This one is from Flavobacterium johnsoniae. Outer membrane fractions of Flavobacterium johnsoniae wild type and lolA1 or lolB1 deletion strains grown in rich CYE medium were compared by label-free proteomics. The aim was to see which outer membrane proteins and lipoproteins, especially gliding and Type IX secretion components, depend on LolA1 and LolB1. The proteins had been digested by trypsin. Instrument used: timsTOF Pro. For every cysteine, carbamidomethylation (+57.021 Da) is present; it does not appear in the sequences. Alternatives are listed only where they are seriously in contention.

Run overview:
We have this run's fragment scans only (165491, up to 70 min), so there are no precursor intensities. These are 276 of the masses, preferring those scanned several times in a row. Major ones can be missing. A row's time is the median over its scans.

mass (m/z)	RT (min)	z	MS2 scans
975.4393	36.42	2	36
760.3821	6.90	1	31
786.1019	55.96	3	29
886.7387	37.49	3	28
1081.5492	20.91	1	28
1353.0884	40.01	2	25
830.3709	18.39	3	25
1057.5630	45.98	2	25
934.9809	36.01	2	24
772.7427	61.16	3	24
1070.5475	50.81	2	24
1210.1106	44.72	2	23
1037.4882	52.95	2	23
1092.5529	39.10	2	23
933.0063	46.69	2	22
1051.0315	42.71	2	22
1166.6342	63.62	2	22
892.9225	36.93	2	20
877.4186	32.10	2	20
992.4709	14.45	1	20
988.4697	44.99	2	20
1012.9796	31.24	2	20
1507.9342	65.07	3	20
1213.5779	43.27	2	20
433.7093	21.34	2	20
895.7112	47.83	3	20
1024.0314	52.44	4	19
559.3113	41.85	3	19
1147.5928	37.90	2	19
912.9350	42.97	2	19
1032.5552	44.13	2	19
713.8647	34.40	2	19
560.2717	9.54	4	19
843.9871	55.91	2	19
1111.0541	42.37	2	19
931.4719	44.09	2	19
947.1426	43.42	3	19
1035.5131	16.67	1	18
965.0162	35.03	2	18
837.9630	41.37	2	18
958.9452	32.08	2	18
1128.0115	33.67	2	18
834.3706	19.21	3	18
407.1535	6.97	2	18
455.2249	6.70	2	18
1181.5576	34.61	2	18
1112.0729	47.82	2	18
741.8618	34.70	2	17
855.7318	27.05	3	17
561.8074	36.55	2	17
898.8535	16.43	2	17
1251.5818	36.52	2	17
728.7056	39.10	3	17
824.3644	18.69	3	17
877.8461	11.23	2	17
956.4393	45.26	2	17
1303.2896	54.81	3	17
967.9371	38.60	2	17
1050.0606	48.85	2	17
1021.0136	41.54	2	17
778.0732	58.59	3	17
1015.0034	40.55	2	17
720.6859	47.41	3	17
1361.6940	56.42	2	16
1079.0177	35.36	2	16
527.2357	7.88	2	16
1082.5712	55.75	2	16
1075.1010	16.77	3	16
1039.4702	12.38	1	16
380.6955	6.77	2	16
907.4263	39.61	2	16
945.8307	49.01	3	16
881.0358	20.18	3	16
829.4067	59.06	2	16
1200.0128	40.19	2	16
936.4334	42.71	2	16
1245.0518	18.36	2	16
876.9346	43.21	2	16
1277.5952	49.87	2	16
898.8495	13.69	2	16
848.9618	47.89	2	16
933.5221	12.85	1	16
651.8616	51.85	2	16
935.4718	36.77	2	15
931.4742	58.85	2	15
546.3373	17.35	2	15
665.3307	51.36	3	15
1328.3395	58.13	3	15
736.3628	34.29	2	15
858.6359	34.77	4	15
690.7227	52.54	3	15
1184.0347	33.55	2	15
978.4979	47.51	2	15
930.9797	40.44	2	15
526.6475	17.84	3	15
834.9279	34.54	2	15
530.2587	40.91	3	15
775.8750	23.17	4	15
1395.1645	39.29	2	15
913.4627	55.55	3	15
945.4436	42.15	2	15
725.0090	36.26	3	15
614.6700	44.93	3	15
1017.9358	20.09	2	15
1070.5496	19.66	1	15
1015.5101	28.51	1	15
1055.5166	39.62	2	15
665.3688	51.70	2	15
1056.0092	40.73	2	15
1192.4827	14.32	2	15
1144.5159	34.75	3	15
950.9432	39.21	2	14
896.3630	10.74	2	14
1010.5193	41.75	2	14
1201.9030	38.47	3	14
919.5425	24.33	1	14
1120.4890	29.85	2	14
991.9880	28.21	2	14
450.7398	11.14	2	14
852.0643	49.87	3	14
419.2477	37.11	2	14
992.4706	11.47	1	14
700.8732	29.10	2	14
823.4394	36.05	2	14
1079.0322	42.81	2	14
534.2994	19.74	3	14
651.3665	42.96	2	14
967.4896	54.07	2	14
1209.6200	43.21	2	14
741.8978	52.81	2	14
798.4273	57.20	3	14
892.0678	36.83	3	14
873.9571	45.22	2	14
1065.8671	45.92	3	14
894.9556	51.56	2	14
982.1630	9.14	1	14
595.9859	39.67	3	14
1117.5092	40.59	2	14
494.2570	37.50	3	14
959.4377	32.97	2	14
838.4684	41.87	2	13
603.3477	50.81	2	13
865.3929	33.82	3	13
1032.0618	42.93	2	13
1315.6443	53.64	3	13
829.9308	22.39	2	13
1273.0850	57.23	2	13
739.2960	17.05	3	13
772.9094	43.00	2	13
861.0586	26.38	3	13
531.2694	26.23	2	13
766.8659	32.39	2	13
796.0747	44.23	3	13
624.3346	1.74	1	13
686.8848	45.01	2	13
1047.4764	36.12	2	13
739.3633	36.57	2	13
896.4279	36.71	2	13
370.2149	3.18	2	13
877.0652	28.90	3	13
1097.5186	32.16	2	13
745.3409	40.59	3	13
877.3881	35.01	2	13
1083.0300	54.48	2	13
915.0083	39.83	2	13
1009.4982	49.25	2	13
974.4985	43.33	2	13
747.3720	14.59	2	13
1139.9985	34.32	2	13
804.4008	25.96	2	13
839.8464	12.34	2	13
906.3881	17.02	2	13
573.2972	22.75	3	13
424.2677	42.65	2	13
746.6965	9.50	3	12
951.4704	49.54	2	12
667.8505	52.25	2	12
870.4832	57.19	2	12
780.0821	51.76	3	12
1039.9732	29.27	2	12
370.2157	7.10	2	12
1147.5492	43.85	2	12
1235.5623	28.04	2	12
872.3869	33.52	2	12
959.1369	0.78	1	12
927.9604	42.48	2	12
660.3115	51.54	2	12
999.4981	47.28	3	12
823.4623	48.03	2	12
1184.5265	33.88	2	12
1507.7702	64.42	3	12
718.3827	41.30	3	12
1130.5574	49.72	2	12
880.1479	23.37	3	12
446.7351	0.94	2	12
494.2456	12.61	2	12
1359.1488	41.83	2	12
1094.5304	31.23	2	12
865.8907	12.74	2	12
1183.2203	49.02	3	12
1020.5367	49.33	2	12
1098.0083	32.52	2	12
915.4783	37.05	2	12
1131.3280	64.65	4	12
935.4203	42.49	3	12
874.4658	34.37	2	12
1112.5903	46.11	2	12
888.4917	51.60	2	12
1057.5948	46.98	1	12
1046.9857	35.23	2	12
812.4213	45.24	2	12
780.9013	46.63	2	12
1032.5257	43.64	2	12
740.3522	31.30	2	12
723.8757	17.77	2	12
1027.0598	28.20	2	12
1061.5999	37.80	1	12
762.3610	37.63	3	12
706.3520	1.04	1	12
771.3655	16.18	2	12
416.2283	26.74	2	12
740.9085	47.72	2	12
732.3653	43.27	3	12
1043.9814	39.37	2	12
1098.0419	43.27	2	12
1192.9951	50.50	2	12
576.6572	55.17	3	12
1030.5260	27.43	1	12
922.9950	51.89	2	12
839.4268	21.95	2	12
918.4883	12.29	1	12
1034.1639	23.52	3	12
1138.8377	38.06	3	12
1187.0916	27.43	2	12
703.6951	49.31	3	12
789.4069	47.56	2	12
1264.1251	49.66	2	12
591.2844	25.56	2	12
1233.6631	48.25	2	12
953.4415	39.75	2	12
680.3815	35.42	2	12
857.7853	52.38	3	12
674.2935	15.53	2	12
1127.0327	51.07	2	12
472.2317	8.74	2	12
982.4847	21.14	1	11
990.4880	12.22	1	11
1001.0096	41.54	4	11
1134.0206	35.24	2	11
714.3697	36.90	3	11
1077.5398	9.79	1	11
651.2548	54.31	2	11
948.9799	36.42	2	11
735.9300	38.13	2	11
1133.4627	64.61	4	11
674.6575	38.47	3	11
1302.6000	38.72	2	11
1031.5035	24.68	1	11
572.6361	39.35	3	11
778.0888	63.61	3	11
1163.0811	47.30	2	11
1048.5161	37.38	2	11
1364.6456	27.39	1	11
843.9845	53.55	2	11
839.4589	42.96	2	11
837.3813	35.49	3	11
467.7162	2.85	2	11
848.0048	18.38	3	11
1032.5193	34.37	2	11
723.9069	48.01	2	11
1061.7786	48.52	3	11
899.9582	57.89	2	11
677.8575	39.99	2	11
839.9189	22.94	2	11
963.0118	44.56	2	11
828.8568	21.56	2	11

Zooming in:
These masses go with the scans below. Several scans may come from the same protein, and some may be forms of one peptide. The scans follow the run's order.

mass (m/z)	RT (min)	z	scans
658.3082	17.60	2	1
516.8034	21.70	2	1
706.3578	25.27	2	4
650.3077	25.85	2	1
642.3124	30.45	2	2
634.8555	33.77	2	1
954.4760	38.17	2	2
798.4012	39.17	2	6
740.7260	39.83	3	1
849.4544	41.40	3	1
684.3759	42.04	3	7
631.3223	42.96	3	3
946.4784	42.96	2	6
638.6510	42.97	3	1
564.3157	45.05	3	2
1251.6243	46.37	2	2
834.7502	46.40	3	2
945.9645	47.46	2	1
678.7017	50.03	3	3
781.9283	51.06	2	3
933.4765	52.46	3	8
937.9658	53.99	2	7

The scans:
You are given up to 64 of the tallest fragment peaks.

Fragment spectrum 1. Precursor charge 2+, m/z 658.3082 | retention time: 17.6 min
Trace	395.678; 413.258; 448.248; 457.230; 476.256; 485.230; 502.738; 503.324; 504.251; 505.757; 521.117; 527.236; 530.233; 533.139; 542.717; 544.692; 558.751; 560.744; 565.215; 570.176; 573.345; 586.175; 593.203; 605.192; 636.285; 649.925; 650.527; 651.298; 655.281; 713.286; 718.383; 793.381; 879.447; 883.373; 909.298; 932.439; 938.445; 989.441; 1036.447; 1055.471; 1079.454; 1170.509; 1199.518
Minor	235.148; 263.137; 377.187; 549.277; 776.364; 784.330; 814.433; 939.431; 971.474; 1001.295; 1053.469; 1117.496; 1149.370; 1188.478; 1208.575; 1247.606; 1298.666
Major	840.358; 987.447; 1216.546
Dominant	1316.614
Leading candidate: VYNVGQDM(ox)M(ox)VK, very high
Ions assigned:
a2	235.15
b2	263.14
b3	377.19
b4	476.26
y9^2	527.24
y5	655.28
b7	776.36
y7	840.36
y8	939.43
y9-NH3	1036.45
y9	1053.47
y10-NH3	1199.52
y10	1216.55

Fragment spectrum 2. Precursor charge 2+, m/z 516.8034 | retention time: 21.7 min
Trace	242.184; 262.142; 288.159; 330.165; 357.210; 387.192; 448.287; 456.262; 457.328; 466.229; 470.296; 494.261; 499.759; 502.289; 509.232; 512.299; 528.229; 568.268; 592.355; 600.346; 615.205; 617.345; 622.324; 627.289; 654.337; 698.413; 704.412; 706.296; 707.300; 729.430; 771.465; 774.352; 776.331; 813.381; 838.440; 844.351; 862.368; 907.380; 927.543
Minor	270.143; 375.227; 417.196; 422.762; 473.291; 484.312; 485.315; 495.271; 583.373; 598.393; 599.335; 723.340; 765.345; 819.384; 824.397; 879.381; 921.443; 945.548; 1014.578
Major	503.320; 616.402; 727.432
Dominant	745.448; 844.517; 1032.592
Leading candidate: STVEIKLDK, very high
Ions assigned:
y2	262.14
b3-H2O	270.14
b3	288.16
internal TVE	330.17
y3-H2O	357.21
y3	375.23
b4	417.20
y7^2	422.76
internal VEIK	470.30
y8^2	473.29
internal EIKL	484.31
y4-H2O	485.32
y4	503.32
y5-H2O	598.39
y5	616.40
y6-H2O	727.43
y6	745.45
b7	771.47
y7	844.52
y8-H2O	927.54
y8	945.55
precursor	1032.59

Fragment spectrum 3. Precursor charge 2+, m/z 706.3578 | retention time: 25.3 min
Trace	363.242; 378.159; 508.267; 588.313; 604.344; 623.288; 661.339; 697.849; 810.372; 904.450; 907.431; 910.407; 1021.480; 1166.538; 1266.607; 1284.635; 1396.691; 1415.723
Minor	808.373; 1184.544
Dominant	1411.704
Leading candidate: KVYNVGQDMMVK, very high
Ions assigned:
a3	363.24
y4	508.27
b5	604.34
y5	623.29
precursor-NH3^2	697.85
y7	808.37
b8	904.45
y8	907.43
y9	1021.48
b10	1166.54
y10	1184.54
precursor	1411.70

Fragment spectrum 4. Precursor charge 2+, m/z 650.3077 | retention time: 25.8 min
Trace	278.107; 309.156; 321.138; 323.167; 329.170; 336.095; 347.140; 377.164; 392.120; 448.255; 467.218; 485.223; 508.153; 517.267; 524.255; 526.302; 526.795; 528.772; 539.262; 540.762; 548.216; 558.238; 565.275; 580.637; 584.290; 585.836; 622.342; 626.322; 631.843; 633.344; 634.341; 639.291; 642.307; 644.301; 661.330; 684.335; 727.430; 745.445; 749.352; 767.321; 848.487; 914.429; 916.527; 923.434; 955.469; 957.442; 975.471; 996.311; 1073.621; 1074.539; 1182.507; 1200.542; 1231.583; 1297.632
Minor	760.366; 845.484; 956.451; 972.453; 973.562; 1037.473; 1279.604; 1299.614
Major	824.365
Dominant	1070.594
Against scan 1, the neutral mass is about 16.00 Da lighter. Shifted by that mass: scan 1's y5 to 639.29, y7 to 824.37, y8 to 923.43, y9 to 1037.47, y10 to 1200.54.
Leading candidate: VYNVGQDM(ox)MVK, low or VYNVGQDMM(ox)VK, low
The peaks do not settle the modification site.
Ions assigned (top candidate):
y4	524.26
y5	639.29
b6-NH3	644.30
b6	661.33
y7-CH4SO	760.37
y7	824.37
y8	923.43
y9	1037.47
y10	1200.54
precursor	1299.61

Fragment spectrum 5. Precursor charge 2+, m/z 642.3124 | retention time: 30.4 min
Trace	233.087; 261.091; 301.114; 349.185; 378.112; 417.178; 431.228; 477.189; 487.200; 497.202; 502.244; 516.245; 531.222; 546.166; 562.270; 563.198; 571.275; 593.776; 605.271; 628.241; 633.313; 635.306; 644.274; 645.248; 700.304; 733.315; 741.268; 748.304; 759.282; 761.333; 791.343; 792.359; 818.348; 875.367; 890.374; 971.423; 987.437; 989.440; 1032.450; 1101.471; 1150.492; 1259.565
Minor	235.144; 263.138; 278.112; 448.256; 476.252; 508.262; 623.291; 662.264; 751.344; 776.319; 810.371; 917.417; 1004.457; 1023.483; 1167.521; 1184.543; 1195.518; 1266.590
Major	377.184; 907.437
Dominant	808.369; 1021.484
Against scan 1, this peptide measures about 31.99 Da lighter. The peaks in common include scan 1's b2, b3 and b4. Shifted by that mass: scan 1's y5 to 623.29, y7 to 808.37, y8 to 907.44, y9 to 1021.48, y10 to 1184.54.
Leading candidate: VYNVGQDMMVK, very high
Ions assigned:
a2	235.14
b2	263.14
internal YN	278.11
internal GQD	301.11
a3	349.19
b3	377.18
internal DMM	378.11
a4	448.26
b4	476.25
y9-H2O^2	502.24
y4	508.26
b5-NH3	516.25
y5-H2O	605.27
y5	623.29
precursor-H2O^2	633.31
y6	751.34
y7-NH3	791.34
y7	808.37
b8-NH3	890.37
y8	907.44
y9-NH3	1004.46
y9	1021.48
y10-NH3	1167.52
y10	1184.54

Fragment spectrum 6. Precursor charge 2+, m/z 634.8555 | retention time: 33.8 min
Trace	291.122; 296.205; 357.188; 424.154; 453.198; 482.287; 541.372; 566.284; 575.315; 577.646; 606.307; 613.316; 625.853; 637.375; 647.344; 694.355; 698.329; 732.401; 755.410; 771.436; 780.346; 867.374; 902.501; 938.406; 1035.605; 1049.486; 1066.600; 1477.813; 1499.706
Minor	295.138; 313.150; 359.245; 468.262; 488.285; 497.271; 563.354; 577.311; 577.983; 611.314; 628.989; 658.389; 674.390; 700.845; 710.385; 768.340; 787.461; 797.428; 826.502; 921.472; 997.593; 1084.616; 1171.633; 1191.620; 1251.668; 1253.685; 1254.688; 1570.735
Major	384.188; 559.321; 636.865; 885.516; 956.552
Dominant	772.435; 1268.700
Leading candidate: PSQAINVAEALR, very high
Ions assigned:
b3-H2O	295.14
b3	313.15
y3	359.25
b4	384.19
y4	488.29
b5	497.27
y5	559.32
y11-H2O^2	577.31
b6	611.31
precursor-H2O^2	625.85
y6	658.39
b7	710.39
y7-NH3	755.41
y7	772.44
y8	885.52
y9	956.55
y10-H2O	1066.60
y10	1084.62
y11	1171.63
precursor	1268.70

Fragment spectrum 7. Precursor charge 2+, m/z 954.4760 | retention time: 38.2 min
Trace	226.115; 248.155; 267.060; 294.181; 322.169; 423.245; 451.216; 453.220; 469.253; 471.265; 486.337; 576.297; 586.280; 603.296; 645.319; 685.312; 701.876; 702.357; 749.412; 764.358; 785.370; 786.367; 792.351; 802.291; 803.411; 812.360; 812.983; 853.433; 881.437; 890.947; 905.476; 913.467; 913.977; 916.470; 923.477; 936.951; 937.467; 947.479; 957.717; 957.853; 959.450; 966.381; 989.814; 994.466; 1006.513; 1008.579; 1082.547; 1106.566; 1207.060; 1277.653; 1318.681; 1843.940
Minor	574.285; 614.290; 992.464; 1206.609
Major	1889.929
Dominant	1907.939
Leading candidate: QPLEYATISIM(ox)APNDTK, very high
Ions assigned:
b2	226.12
y2	248.16
b3-NH3	322.17
b4-NH3	451.22
y8^2	453.22
y5	574.29
b5-NH3	614.29
y6	645.32
b6-NH3	685.31
b6	702.36
y14^2	785.37
b7-NH3	786.37
y7	792.35
y16-H2O^2	881.44
b8	916.47
y9	992.46
y11	1206.61
y12	1277.65
precursor	1907.94

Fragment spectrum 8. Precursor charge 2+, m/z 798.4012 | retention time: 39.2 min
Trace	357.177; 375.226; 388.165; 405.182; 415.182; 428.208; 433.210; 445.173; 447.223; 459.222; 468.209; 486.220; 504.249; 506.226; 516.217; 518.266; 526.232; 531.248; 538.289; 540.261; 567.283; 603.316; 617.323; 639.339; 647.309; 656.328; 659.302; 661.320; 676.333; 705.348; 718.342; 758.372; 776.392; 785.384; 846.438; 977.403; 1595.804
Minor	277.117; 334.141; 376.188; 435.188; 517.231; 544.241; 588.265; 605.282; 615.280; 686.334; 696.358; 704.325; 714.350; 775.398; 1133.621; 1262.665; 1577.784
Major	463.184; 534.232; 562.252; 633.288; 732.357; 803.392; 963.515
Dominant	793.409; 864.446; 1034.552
Leading candidate: GEFEVAVAPGTYDIK, very high
Ions assigned:
internal EF	277.12
b3	334.14
y3	375.23
internal FEV	376.19
a4	435.19
b4-H2O	445.17
internal FEVA	447.22
b4	463.18
y4	538.29
b5-H2O	544.24
b5	562.25
b6-H2O	615.28
b6	633.29
y5	639.34
internal PGTYDI	647.31
y6	696.36
b7-H2O	714.35
b7	732.36
y7-H2O	775.40
b8-H2O	785.38
y7	793.41
b8	803.39
y8-H2O	846.44
y8	864.45
y9	963.52
y10	1034.55
y11	1133.62
y12	1262.67
precursor	1595.80

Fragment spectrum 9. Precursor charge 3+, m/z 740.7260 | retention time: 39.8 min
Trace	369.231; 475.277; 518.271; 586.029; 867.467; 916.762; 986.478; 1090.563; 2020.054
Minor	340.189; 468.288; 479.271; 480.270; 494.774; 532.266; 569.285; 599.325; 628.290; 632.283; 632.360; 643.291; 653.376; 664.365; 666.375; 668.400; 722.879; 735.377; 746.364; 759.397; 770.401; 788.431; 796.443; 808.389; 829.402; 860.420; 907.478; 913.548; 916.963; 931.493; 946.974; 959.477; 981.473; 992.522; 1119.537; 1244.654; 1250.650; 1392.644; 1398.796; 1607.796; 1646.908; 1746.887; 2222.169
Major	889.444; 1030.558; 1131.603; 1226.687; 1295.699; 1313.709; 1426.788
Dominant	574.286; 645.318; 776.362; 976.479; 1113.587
Leading candidate: VTKQPLEYATISIMAPNDTK, very high
Ions assigned:
internal PLE	340.19
b8^2	480.27
y5	574.29
y6-NH3	628.29
y6	645.32
b12^2	666.38
y7	776.36
b14^2	788.43
b7	796.44
y8	889.44
y9	976.48
b9	1030.56
b10-H2O	1113.59
b10	1131.60
b11-H2O	1226.69
b12-H2O	1313.71
b13-H2O	1426.79
b15	1646.91
y16-NH3	1746.89
y18	2020.05

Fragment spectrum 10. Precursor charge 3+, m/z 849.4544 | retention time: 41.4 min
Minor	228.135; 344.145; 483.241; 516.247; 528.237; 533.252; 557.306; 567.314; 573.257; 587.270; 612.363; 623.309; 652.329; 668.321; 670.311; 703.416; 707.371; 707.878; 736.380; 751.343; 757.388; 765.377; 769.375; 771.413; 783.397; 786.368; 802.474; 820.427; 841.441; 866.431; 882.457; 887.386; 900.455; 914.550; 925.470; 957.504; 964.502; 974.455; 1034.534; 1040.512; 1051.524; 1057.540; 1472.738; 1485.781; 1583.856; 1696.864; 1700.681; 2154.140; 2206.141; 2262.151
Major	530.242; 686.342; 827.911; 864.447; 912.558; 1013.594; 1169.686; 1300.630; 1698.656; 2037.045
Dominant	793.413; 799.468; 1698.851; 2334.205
Against scan 8, the neutral mass is about 950.55 Da heavier. The peaks in common include scan 8's y7, y8 and y10. Moved by the same mass: scan 8's b6 to 1583.86 (b16 here).
Leading candidate: VIAGGITNPKGEFEVAVAPGTYDIK, high
Ions assigned:
internal GGI	228.14
y11^2	567.31
b7	612.36
b14^2	707.37
y7	793.41
y8	864.45
y10	1034.53
b16	1583.86
b22-H2O	2154.14
y21	2206.14
y23	2334.21
Likely also present: VLDDSGVTIPGANVTLK, charge 2, m/z 849.96; its peaks: b5 530.24, b6 587.27, y8 799.47, y9 912.56, y10 1013.59, y12 1169.69

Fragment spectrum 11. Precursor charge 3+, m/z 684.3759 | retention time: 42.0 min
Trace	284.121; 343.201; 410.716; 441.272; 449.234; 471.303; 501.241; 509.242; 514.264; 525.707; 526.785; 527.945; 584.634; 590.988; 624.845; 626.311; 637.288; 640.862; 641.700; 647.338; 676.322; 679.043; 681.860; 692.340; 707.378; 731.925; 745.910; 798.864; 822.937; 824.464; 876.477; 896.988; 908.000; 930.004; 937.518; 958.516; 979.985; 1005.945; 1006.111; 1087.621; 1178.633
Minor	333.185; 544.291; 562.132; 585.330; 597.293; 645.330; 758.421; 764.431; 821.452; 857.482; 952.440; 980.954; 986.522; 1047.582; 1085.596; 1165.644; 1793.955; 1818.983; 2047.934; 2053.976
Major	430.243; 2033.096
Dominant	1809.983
Leading candidate: QLPADAIEKVEVITNPSAR, very high
Ions assigned:
y3	333.19
y4	430.24
internal VEVI	441.27
y5	544.29
internal PADAIE	597.29
y6	645.33
b14-NH3^2	745.91
y7	758.42
y15^2	821.45
y8	857.48
y17-NH3^2	896.99
b18-H2O^2	930.00
y9	986.52
b10-H2O	1047.58
y10	1085.60
y17	1809.98

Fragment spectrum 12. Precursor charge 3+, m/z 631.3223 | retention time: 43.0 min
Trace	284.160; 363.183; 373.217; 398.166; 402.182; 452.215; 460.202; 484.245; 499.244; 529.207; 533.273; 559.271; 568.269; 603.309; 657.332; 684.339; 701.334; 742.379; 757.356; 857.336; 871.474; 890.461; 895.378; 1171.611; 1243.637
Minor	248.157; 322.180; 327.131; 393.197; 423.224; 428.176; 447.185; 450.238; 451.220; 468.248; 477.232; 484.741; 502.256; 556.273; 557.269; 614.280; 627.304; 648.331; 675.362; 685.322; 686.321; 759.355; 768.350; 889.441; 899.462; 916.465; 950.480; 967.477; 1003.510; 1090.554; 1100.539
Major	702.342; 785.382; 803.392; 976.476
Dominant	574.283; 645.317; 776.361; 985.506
Against scan 7, the neutral mass is about 15.99 Da lighter. Recurring here: scan 7's b6, b8, y2, y5 and y6. Moved by the same mass: scan 7's y7 to 776.36, y9 to 976.48.
Leading candidate: QPLEYATISIMAPNDTK, very high
Ions assigned:
y2	248.16
b3-NH3	322.18
internal PND	327.13
y3	363.18
internal APND	398.17
internal PNDT	428.18
b4-H2O	450.24
b4-NH3	451.22
y4-NH3	460.20
b4	468.25
y4	477.23
y5-H2O	556.27
y5	574.28
b5-NH3	614.28
y6-H2O	627.30
y6	645.32
b6-H2O	684.34
b6-NH3	685.32
b6	702.34
y7	776.36
b7-H2O	785.38
b7	803.39
y8	889.44
b8-NH3	899.46
b8	916.47
y9	976.48
b9-H2O	985.51
b9	1003.51
y12-H2O	1243.64

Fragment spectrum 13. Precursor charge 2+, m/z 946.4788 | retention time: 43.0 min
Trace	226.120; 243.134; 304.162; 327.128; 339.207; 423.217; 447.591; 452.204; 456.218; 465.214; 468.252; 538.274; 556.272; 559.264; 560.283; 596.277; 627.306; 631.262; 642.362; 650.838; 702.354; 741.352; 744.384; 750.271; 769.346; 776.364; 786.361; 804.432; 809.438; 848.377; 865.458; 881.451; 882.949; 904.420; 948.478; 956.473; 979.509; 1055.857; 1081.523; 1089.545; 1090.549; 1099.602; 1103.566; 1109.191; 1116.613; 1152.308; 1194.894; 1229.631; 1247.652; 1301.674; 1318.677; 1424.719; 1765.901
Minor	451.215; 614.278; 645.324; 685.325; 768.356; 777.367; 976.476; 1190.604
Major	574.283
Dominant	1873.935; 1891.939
Same neutral mass as scan 12, at another charge and at about the same time. Shared peaks include scan 12's b4, b6, y5, y6, y7 and y9.
Leading candidate: QPLEYATISIMAPNDTK, very high
Ions assigned:
b2	226.12
b3	339.21
b4-NH3	451.22
b4	468.25
y5-H2O	556.27
y5	574.28
b5-NH3	614.28
y6-H2O	627.31
y6	645.32
b6-NH3	685.33
b6	702.35
y7	776.36
y14^2	777.37
b7-NH3	786.36
y9	976.48
y10	1089.55
b10	1116.61
y11	1190.60
b11-H2O	1229.63
b11	1247.65
b12-NH3	1301.67
b12	1318.68
y13	1424.72

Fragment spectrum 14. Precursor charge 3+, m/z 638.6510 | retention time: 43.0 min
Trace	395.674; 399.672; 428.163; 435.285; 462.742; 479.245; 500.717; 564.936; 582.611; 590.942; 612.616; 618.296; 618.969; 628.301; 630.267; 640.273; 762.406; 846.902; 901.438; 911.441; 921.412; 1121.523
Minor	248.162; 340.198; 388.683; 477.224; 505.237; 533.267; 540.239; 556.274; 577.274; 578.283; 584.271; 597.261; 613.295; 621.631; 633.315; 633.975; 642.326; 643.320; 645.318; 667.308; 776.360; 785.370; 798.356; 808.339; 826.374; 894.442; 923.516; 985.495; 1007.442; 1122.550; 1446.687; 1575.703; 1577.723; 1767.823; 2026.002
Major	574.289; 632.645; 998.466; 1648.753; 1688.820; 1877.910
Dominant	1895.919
Leading candidate: not identified

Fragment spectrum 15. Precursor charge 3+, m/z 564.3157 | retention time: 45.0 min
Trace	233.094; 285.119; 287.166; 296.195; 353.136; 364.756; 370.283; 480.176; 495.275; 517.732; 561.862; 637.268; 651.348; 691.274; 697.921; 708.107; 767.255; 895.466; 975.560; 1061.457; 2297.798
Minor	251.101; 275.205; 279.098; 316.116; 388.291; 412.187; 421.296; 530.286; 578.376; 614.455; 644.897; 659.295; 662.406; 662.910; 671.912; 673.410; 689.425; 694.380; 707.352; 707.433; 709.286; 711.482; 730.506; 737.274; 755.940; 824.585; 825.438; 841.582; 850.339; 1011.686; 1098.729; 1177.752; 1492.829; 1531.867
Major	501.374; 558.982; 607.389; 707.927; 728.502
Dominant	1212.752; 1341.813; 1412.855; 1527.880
Leading candidate: YDAEGGSGIINIILKK, very high
Ions assigned:
a2	251.10
y2	275.21
b2	279.10
internal DAE	316.12
y6^2	364.76
y3-H2O	370.28
y3	388.29
y7^2	421.30
y4	501.37
y11^2	578.38
y5	614.46
y13-H2O^2	662.41
y14-H2O^2	697.92
y6-NH3	711.48
y6	728.50
b8	737.27
y15-NH3^2	755.94
y7	841.58
y9	1011.69
y10	1098.73
y12	1212.75
y13	1341.81
y14	1412.86
y15	1527.88

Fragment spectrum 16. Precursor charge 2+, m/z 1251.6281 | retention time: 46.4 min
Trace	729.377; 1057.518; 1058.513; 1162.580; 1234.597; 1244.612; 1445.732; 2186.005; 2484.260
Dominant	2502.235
Leading candidate: GGTVSDVLDNVPSVSVDSEGNVSLR, low
Ions assigned:
b8	729.38
b11	1057.52
y10-NH3	1058.51
y11	1162.58
y12-NH3	1244.61
y14	1445.73
precursor	2502.24

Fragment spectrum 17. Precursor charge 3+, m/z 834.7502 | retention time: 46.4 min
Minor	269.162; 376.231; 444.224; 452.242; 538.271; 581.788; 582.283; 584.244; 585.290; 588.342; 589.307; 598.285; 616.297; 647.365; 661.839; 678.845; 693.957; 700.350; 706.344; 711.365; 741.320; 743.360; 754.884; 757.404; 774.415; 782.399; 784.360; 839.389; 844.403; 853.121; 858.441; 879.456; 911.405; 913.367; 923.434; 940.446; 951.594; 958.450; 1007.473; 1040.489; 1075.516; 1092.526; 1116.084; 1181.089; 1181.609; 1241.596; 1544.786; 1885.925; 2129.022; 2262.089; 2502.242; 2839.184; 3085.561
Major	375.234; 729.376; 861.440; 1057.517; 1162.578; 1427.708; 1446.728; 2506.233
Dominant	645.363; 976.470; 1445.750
Leading candidate: GGTVSDVLDNVPSVSVDSEGNVSLR, very high
Ions assigned:
y3	375.23
y10^2	538.27
y11^2	581.79
internal PSVSVD	585.29
y5	588.34
b7-H2O	598.29
b7	616.30
y6	645.36
b8-H2O	711.37
b8	729.38
y7	774.42
b9	844.40
y8	861.44
b10-H2O	940.45
b10	958.45
y9	976.47
b11-NH3	1040.49
b11	1057.52
y11	1162.58
b13	1241.60
b15	1427.71
y15	1544.79
precursor	2502.24

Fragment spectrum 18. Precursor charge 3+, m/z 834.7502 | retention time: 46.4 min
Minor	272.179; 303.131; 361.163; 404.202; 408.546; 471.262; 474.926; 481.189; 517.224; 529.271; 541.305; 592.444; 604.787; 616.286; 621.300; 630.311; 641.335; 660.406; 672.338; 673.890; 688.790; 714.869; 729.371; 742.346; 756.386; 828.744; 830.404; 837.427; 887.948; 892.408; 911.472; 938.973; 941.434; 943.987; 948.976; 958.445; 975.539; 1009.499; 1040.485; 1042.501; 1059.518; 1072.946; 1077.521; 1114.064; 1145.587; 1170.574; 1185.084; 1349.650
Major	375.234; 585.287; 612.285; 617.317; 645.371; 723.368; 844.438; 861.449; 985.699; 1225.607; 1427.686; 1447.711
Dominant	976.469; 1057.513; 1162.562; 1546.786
The same precursor as scan 17 and at about the same time. The peaks in common include scan 17's b10, b11, b15, y3, y6, y8, y9 and y11.
Leading candidate: GGTVSDVLDNVPSVSVDSEGNVSLR, high
Ions assigned:
y3	375.23
b6	517.22
y10-H2O^2	529.27
internal PSVSVD	585.29
b7	616.29
y6	645.37
y14^2	723.37
b8	729.37
y7-H2O	756.39
precursor-H2O^3	828.74
y8	861.45
b10-NH3	941.43
y18^2	943.99
b10	958.45
y9	976.47
b11-NH3	1040.49
y20-NH3^2	1042.50
b11	1057.51
y11	1162.56
b15	1427.69

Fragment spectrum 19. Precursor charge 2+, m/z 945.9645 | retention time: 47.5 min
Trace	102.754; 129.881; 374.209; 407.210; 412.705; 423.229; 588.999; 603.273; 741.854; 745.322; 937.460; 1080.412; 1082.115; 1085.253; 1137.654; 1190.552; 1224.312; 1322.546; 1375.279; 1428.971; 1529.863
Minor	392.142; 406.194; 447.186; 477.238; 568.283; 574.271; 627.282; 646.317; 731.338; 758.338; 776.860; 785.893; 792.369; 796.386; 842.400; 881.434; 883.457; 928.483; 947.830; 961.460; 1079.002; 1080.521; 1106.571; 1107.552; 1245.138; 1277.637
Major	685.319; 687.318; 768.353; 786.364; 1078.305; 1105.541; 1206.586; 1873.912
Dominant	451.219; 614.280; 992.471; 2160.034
Compared with scan 7, this peptide measures about 17.02 Da lighter. Recurring here: that scan's y9, y11 and y12. Moved by the same mass: that scan's b6 to 685.32.
Leading candidate: (pyro)-QPLEYATISIM(ox)APNDTK, high
Ions assigned:
internal LEY	406.19
b4	451.22
b5	614.28
b6	685.32
b7-H2O	768.35
y14-NH3^2	776.86
b7	786.36
b8-H2O	881.43
y9	992.47
y10	1105.54
y11	1206.59
y12	1277.64

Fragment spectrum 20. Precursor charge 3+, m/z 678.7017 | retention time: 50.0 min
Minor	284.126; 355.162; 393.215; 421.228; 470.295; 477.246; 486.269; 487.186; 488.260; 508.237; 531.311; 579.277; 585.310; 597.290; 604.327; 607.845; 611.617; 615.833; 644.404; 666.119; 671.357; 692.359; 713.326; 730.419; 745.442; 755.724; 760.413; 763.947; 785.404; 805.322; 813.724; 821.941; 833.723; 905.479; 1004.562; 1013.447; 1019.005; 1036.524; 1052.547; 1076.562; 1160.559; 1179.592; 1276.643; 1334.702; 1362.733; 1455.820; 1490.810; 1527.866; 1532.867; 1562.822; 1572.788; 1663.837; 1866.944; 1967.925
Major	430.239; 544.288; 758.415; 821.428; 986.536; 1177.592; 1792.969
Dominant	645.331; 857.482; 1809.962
Compared with scan 11, the neutral mass is about 17.02 Da lighter. Recurring here: that scan's y4, y5, y6, y7, y8, y9 and y17.
Leading candidate: (pyro)-QLPADAIEKVEVITNPSAR, very high
Ions assigned:
internal PAD	284.13
internal PADA	355.16
b4	393.22
y4	430.24
internal IEKV	470.30
b5	508.24
y5	544.29
b6	579.28
internal PADAIE	597.29
y6	645.33
b7	692.36
y7	758.42
y15^2	821.43
y8	857.48
y17^2	905.48
y9	986.54
b11	1177.59
y13	1455.82
b14	1490.81
y17-NH3	1792.97
y17	1809.96

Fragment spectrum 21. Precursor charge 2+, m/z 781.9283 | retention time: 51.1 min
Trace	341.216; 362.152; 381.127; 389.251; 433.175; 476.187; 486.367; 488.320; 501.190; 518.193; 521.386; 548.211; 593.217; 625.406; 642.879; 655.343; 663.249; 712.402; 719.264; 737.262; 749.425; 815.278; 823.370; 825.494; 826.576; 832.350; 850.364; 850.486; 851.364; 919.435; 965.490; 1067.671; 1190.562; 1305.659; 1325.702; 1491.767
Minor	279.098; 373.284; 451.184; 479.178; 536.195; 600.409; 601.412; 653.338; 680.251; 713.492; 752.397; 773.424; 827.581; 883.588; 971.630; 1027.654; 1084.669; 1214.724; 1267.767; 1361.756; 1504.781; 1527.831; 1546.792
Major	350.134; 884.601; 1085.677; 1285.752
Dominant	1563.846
Compared with scan 15, the neutral mass is about 128.08 Da lighter. The peaks in common include scan 15's b2 and b8. Moved by the same mass: scan 15's y4 to 373.28 (y3 here), y5 to 486.37 (y4 here), y6 to 600.41 (y5 here), y7 to 713.49 (y6 here), y9 to 883.59 (y8 here).
Leading candidate: YDAEGGSGIINIILK, very high
Ions assigned:
b2	279.10
internal IIN	341.22
b3	350.13
y3	373.28
a4	451.18
b4	479.18
y4	486.37
b5-H2O	518.19
b5	536.20
b6	593.22
y5	600.41
y13^2	642.88
b7	680.25
y6	713.49
b8-H2O	719.26
b8	737.26
precursor-NH3^2	773.42
y7	826.58
b9-H2O	832.35
b9	850.36
y8	883.59
y10	1027.65
y11	1084.67
b12	1190.56

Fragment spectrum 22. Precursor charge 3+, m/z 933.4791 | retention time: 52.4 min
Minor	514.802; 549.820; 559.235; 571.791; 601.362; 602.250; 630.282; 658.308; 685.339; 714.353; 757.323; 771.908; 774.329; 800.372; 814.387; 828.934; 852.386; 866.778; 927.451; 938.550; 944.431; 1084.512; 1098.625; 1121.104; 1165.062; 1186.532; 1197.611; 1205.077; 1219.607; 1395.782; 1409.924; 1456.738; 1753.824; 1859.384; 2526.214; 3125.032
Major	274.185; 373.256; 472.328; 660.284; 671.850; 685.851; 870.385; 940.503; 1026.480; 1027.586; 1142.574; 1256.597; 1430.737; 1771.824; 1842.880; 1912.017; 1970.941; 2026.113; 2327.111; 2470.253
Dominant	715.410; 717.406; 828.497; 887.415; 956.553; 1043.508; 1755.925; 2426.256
Leading candidate: SIQDDTNLGVVNLSEDAAQLNEVVVR, very high
Ions assigned:
y2	274.19
y3	373.26
y4	472.33
y10^2	549.82
b5	559.24
y5	601.36
b6	660.28
y12^2	671.85
y6	715.41
y14^2	771.91
b7	774.33
y7	828.50
y15^2	828.93
y24^3	866.78
b8-NH3	870.39
b8	887.42
y8-H2O	938.55
b9	944.43
y8	956.55
b10-NH3	1026.48
y9	1027.59
b10	1043.51
y10	1098.63
b11	1142.57
b12	1256.60
b14	1456.74
b17-H2O	1753.82
y16	1755.93
b17	1771.82
b18	1842.88
y18	1912.02
b19	1970.94
b22	2327.11
y23	2470.25

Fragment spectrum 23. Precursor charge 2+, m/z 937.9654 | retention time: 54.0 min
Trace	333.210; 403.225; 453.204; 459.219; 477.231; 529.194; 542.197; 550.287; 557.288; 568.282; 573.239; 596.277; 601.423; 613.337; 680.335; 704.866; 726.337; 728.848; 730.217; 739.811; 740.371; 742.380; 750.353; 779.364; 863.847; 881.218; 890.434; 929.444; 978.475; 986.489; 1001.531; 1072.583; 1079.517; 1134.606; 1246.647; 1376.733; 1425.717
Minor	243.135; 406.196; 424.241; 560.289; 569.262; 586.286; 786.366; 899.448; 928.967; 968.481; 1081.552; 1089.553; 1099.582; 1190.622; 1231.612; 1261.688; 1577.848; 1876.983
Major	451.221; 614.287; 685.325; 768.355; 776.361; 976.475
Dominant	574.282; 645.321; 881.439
Compared with scan 19, this peptide measures about 16.00 Da lighter. Shared peaks include scan 19's b4, b5, b6 and b7. Moved by the same mass: that scan's y9 to 976.48, y10 to 1089.55.
Leading candidate: (pyro)-QPLEYATISIMAPNDTK, very high
Ions assigned:
internal LE	243.14
internal LEY	406.20
b4	451.22
y4-H2O	459.22
y4	477.23
y5	574.28
a5	586.29
b5-H2O	596.28
b5	614.29
y6	645.32
b6	685.33
b7-H2O	768.36
y7	776.36
b7	786.37
b8-H2O	881.44
b8	899.45
precursor-H2O^2	928.97
precursor-NH3^2	929.44
b9-H2O	968.48
y9	976.48
b9	986.49
b10-H2O	1081.55
y10	1089.55
b10	1099.58
y11	1190.62

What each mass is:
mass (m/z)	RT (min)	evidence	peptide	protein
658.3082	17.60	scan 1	VYNVGQDM(ox)M(ox)VK	TonB-dependent receptor (A5FAJ0)
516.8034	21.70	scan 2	STVEIKLDK	TonB-dependent receptor (A5FAJ0)
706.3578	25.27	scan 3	KVYNVGQDMMVK	TonB-dependent receptor (A5FAJ0)
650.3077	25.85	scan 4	VYNVGQDM(ox)MVK (site uncertain)	TonB-dependent receptor (A5FAJ0)
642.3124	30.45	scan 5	VYNVGQDMMVK	TonB-dependent receptor (A5FAJ0)
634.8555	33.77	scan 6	PSQAINVAEALR	TonB-dependent receptor (A5FAJ0)
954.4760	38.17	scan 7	QPLEYATISIM(ox)APNDTK	TonB-dependent receptor (A5FAJ0)
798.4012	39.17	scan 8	GEFEVAVAPGTYDIK	TonB-dependent receptor (A5FAJ0)
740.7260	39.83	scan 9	VTKQPLEYATISIMAPNDTK	TonB-dependent receptor (A5FAJ0)
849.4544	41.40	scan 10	VIAGGITNPKGEFEVAVAPGTYDIK	TonB-dependent receptor (A5FAJ0)
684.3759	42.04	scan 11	QLPADAIEKVEVITNPSAR	TonB-dependent receptor (A5FAJ0)
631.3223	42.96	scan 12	QPLEYATISIMAPNDTK	TonB-dependent receptor (A5FAJ0)
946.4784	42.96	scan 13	QPLEYATISIMAPNDTK	TonB-dependent receptor (A5FAJ0)
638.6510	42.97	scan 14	unknown	-
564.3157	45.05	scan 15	YDAEGGSGIINIILKK	TonB-dependent receptor (A5FAJ0)
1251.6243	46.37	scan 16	GGTVSDVLDNVPSVSVDSEGNVSLR (uncertain)	TonB-dependent receptor (A5FAJ0), if the peptide is right
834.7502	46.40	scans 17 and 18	GGTVSDVLDNVPSVSVDSEGNVSLR	TonB-dependent receptor (A5FAJ0)
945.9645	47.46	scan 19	(pyro)-QPLEYATISIM(ox)APNDTK	TonB-dependent receptor (A5FAJ0)
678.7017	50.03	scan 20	(pyro)-QLPADAIEKVEVITNPSAR	TonB-dependent receptor (A5FAJ0)
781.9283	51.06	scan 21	YDAEGGSGIINIILK	TonB-dependent receptor (A5FAJ0)
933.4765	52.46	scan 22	SIQDDTNLGVVNLSEDAAQLNEVVVR	TonB-dependent receptor (A5FAJ0)
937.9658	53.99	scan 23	(pyro)-QPLEYATISIMAPNDTK	TonB-dependent receptor (A5FAJ0)

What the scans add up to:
- Scans 1, 2, 3, 4, 5, 6, 7, 8, 9, 10, 11, 12, 13, 15, 17, 18, 19, 20, 21, 22 and 23: 13 peptides of TonB-dependent receptor (Fjoh_4785, A5FAJ0). These scans cover residues 41-85, 100-125, 129-174 and 187-233 of its 822 residues. Scan 16 may belong here too.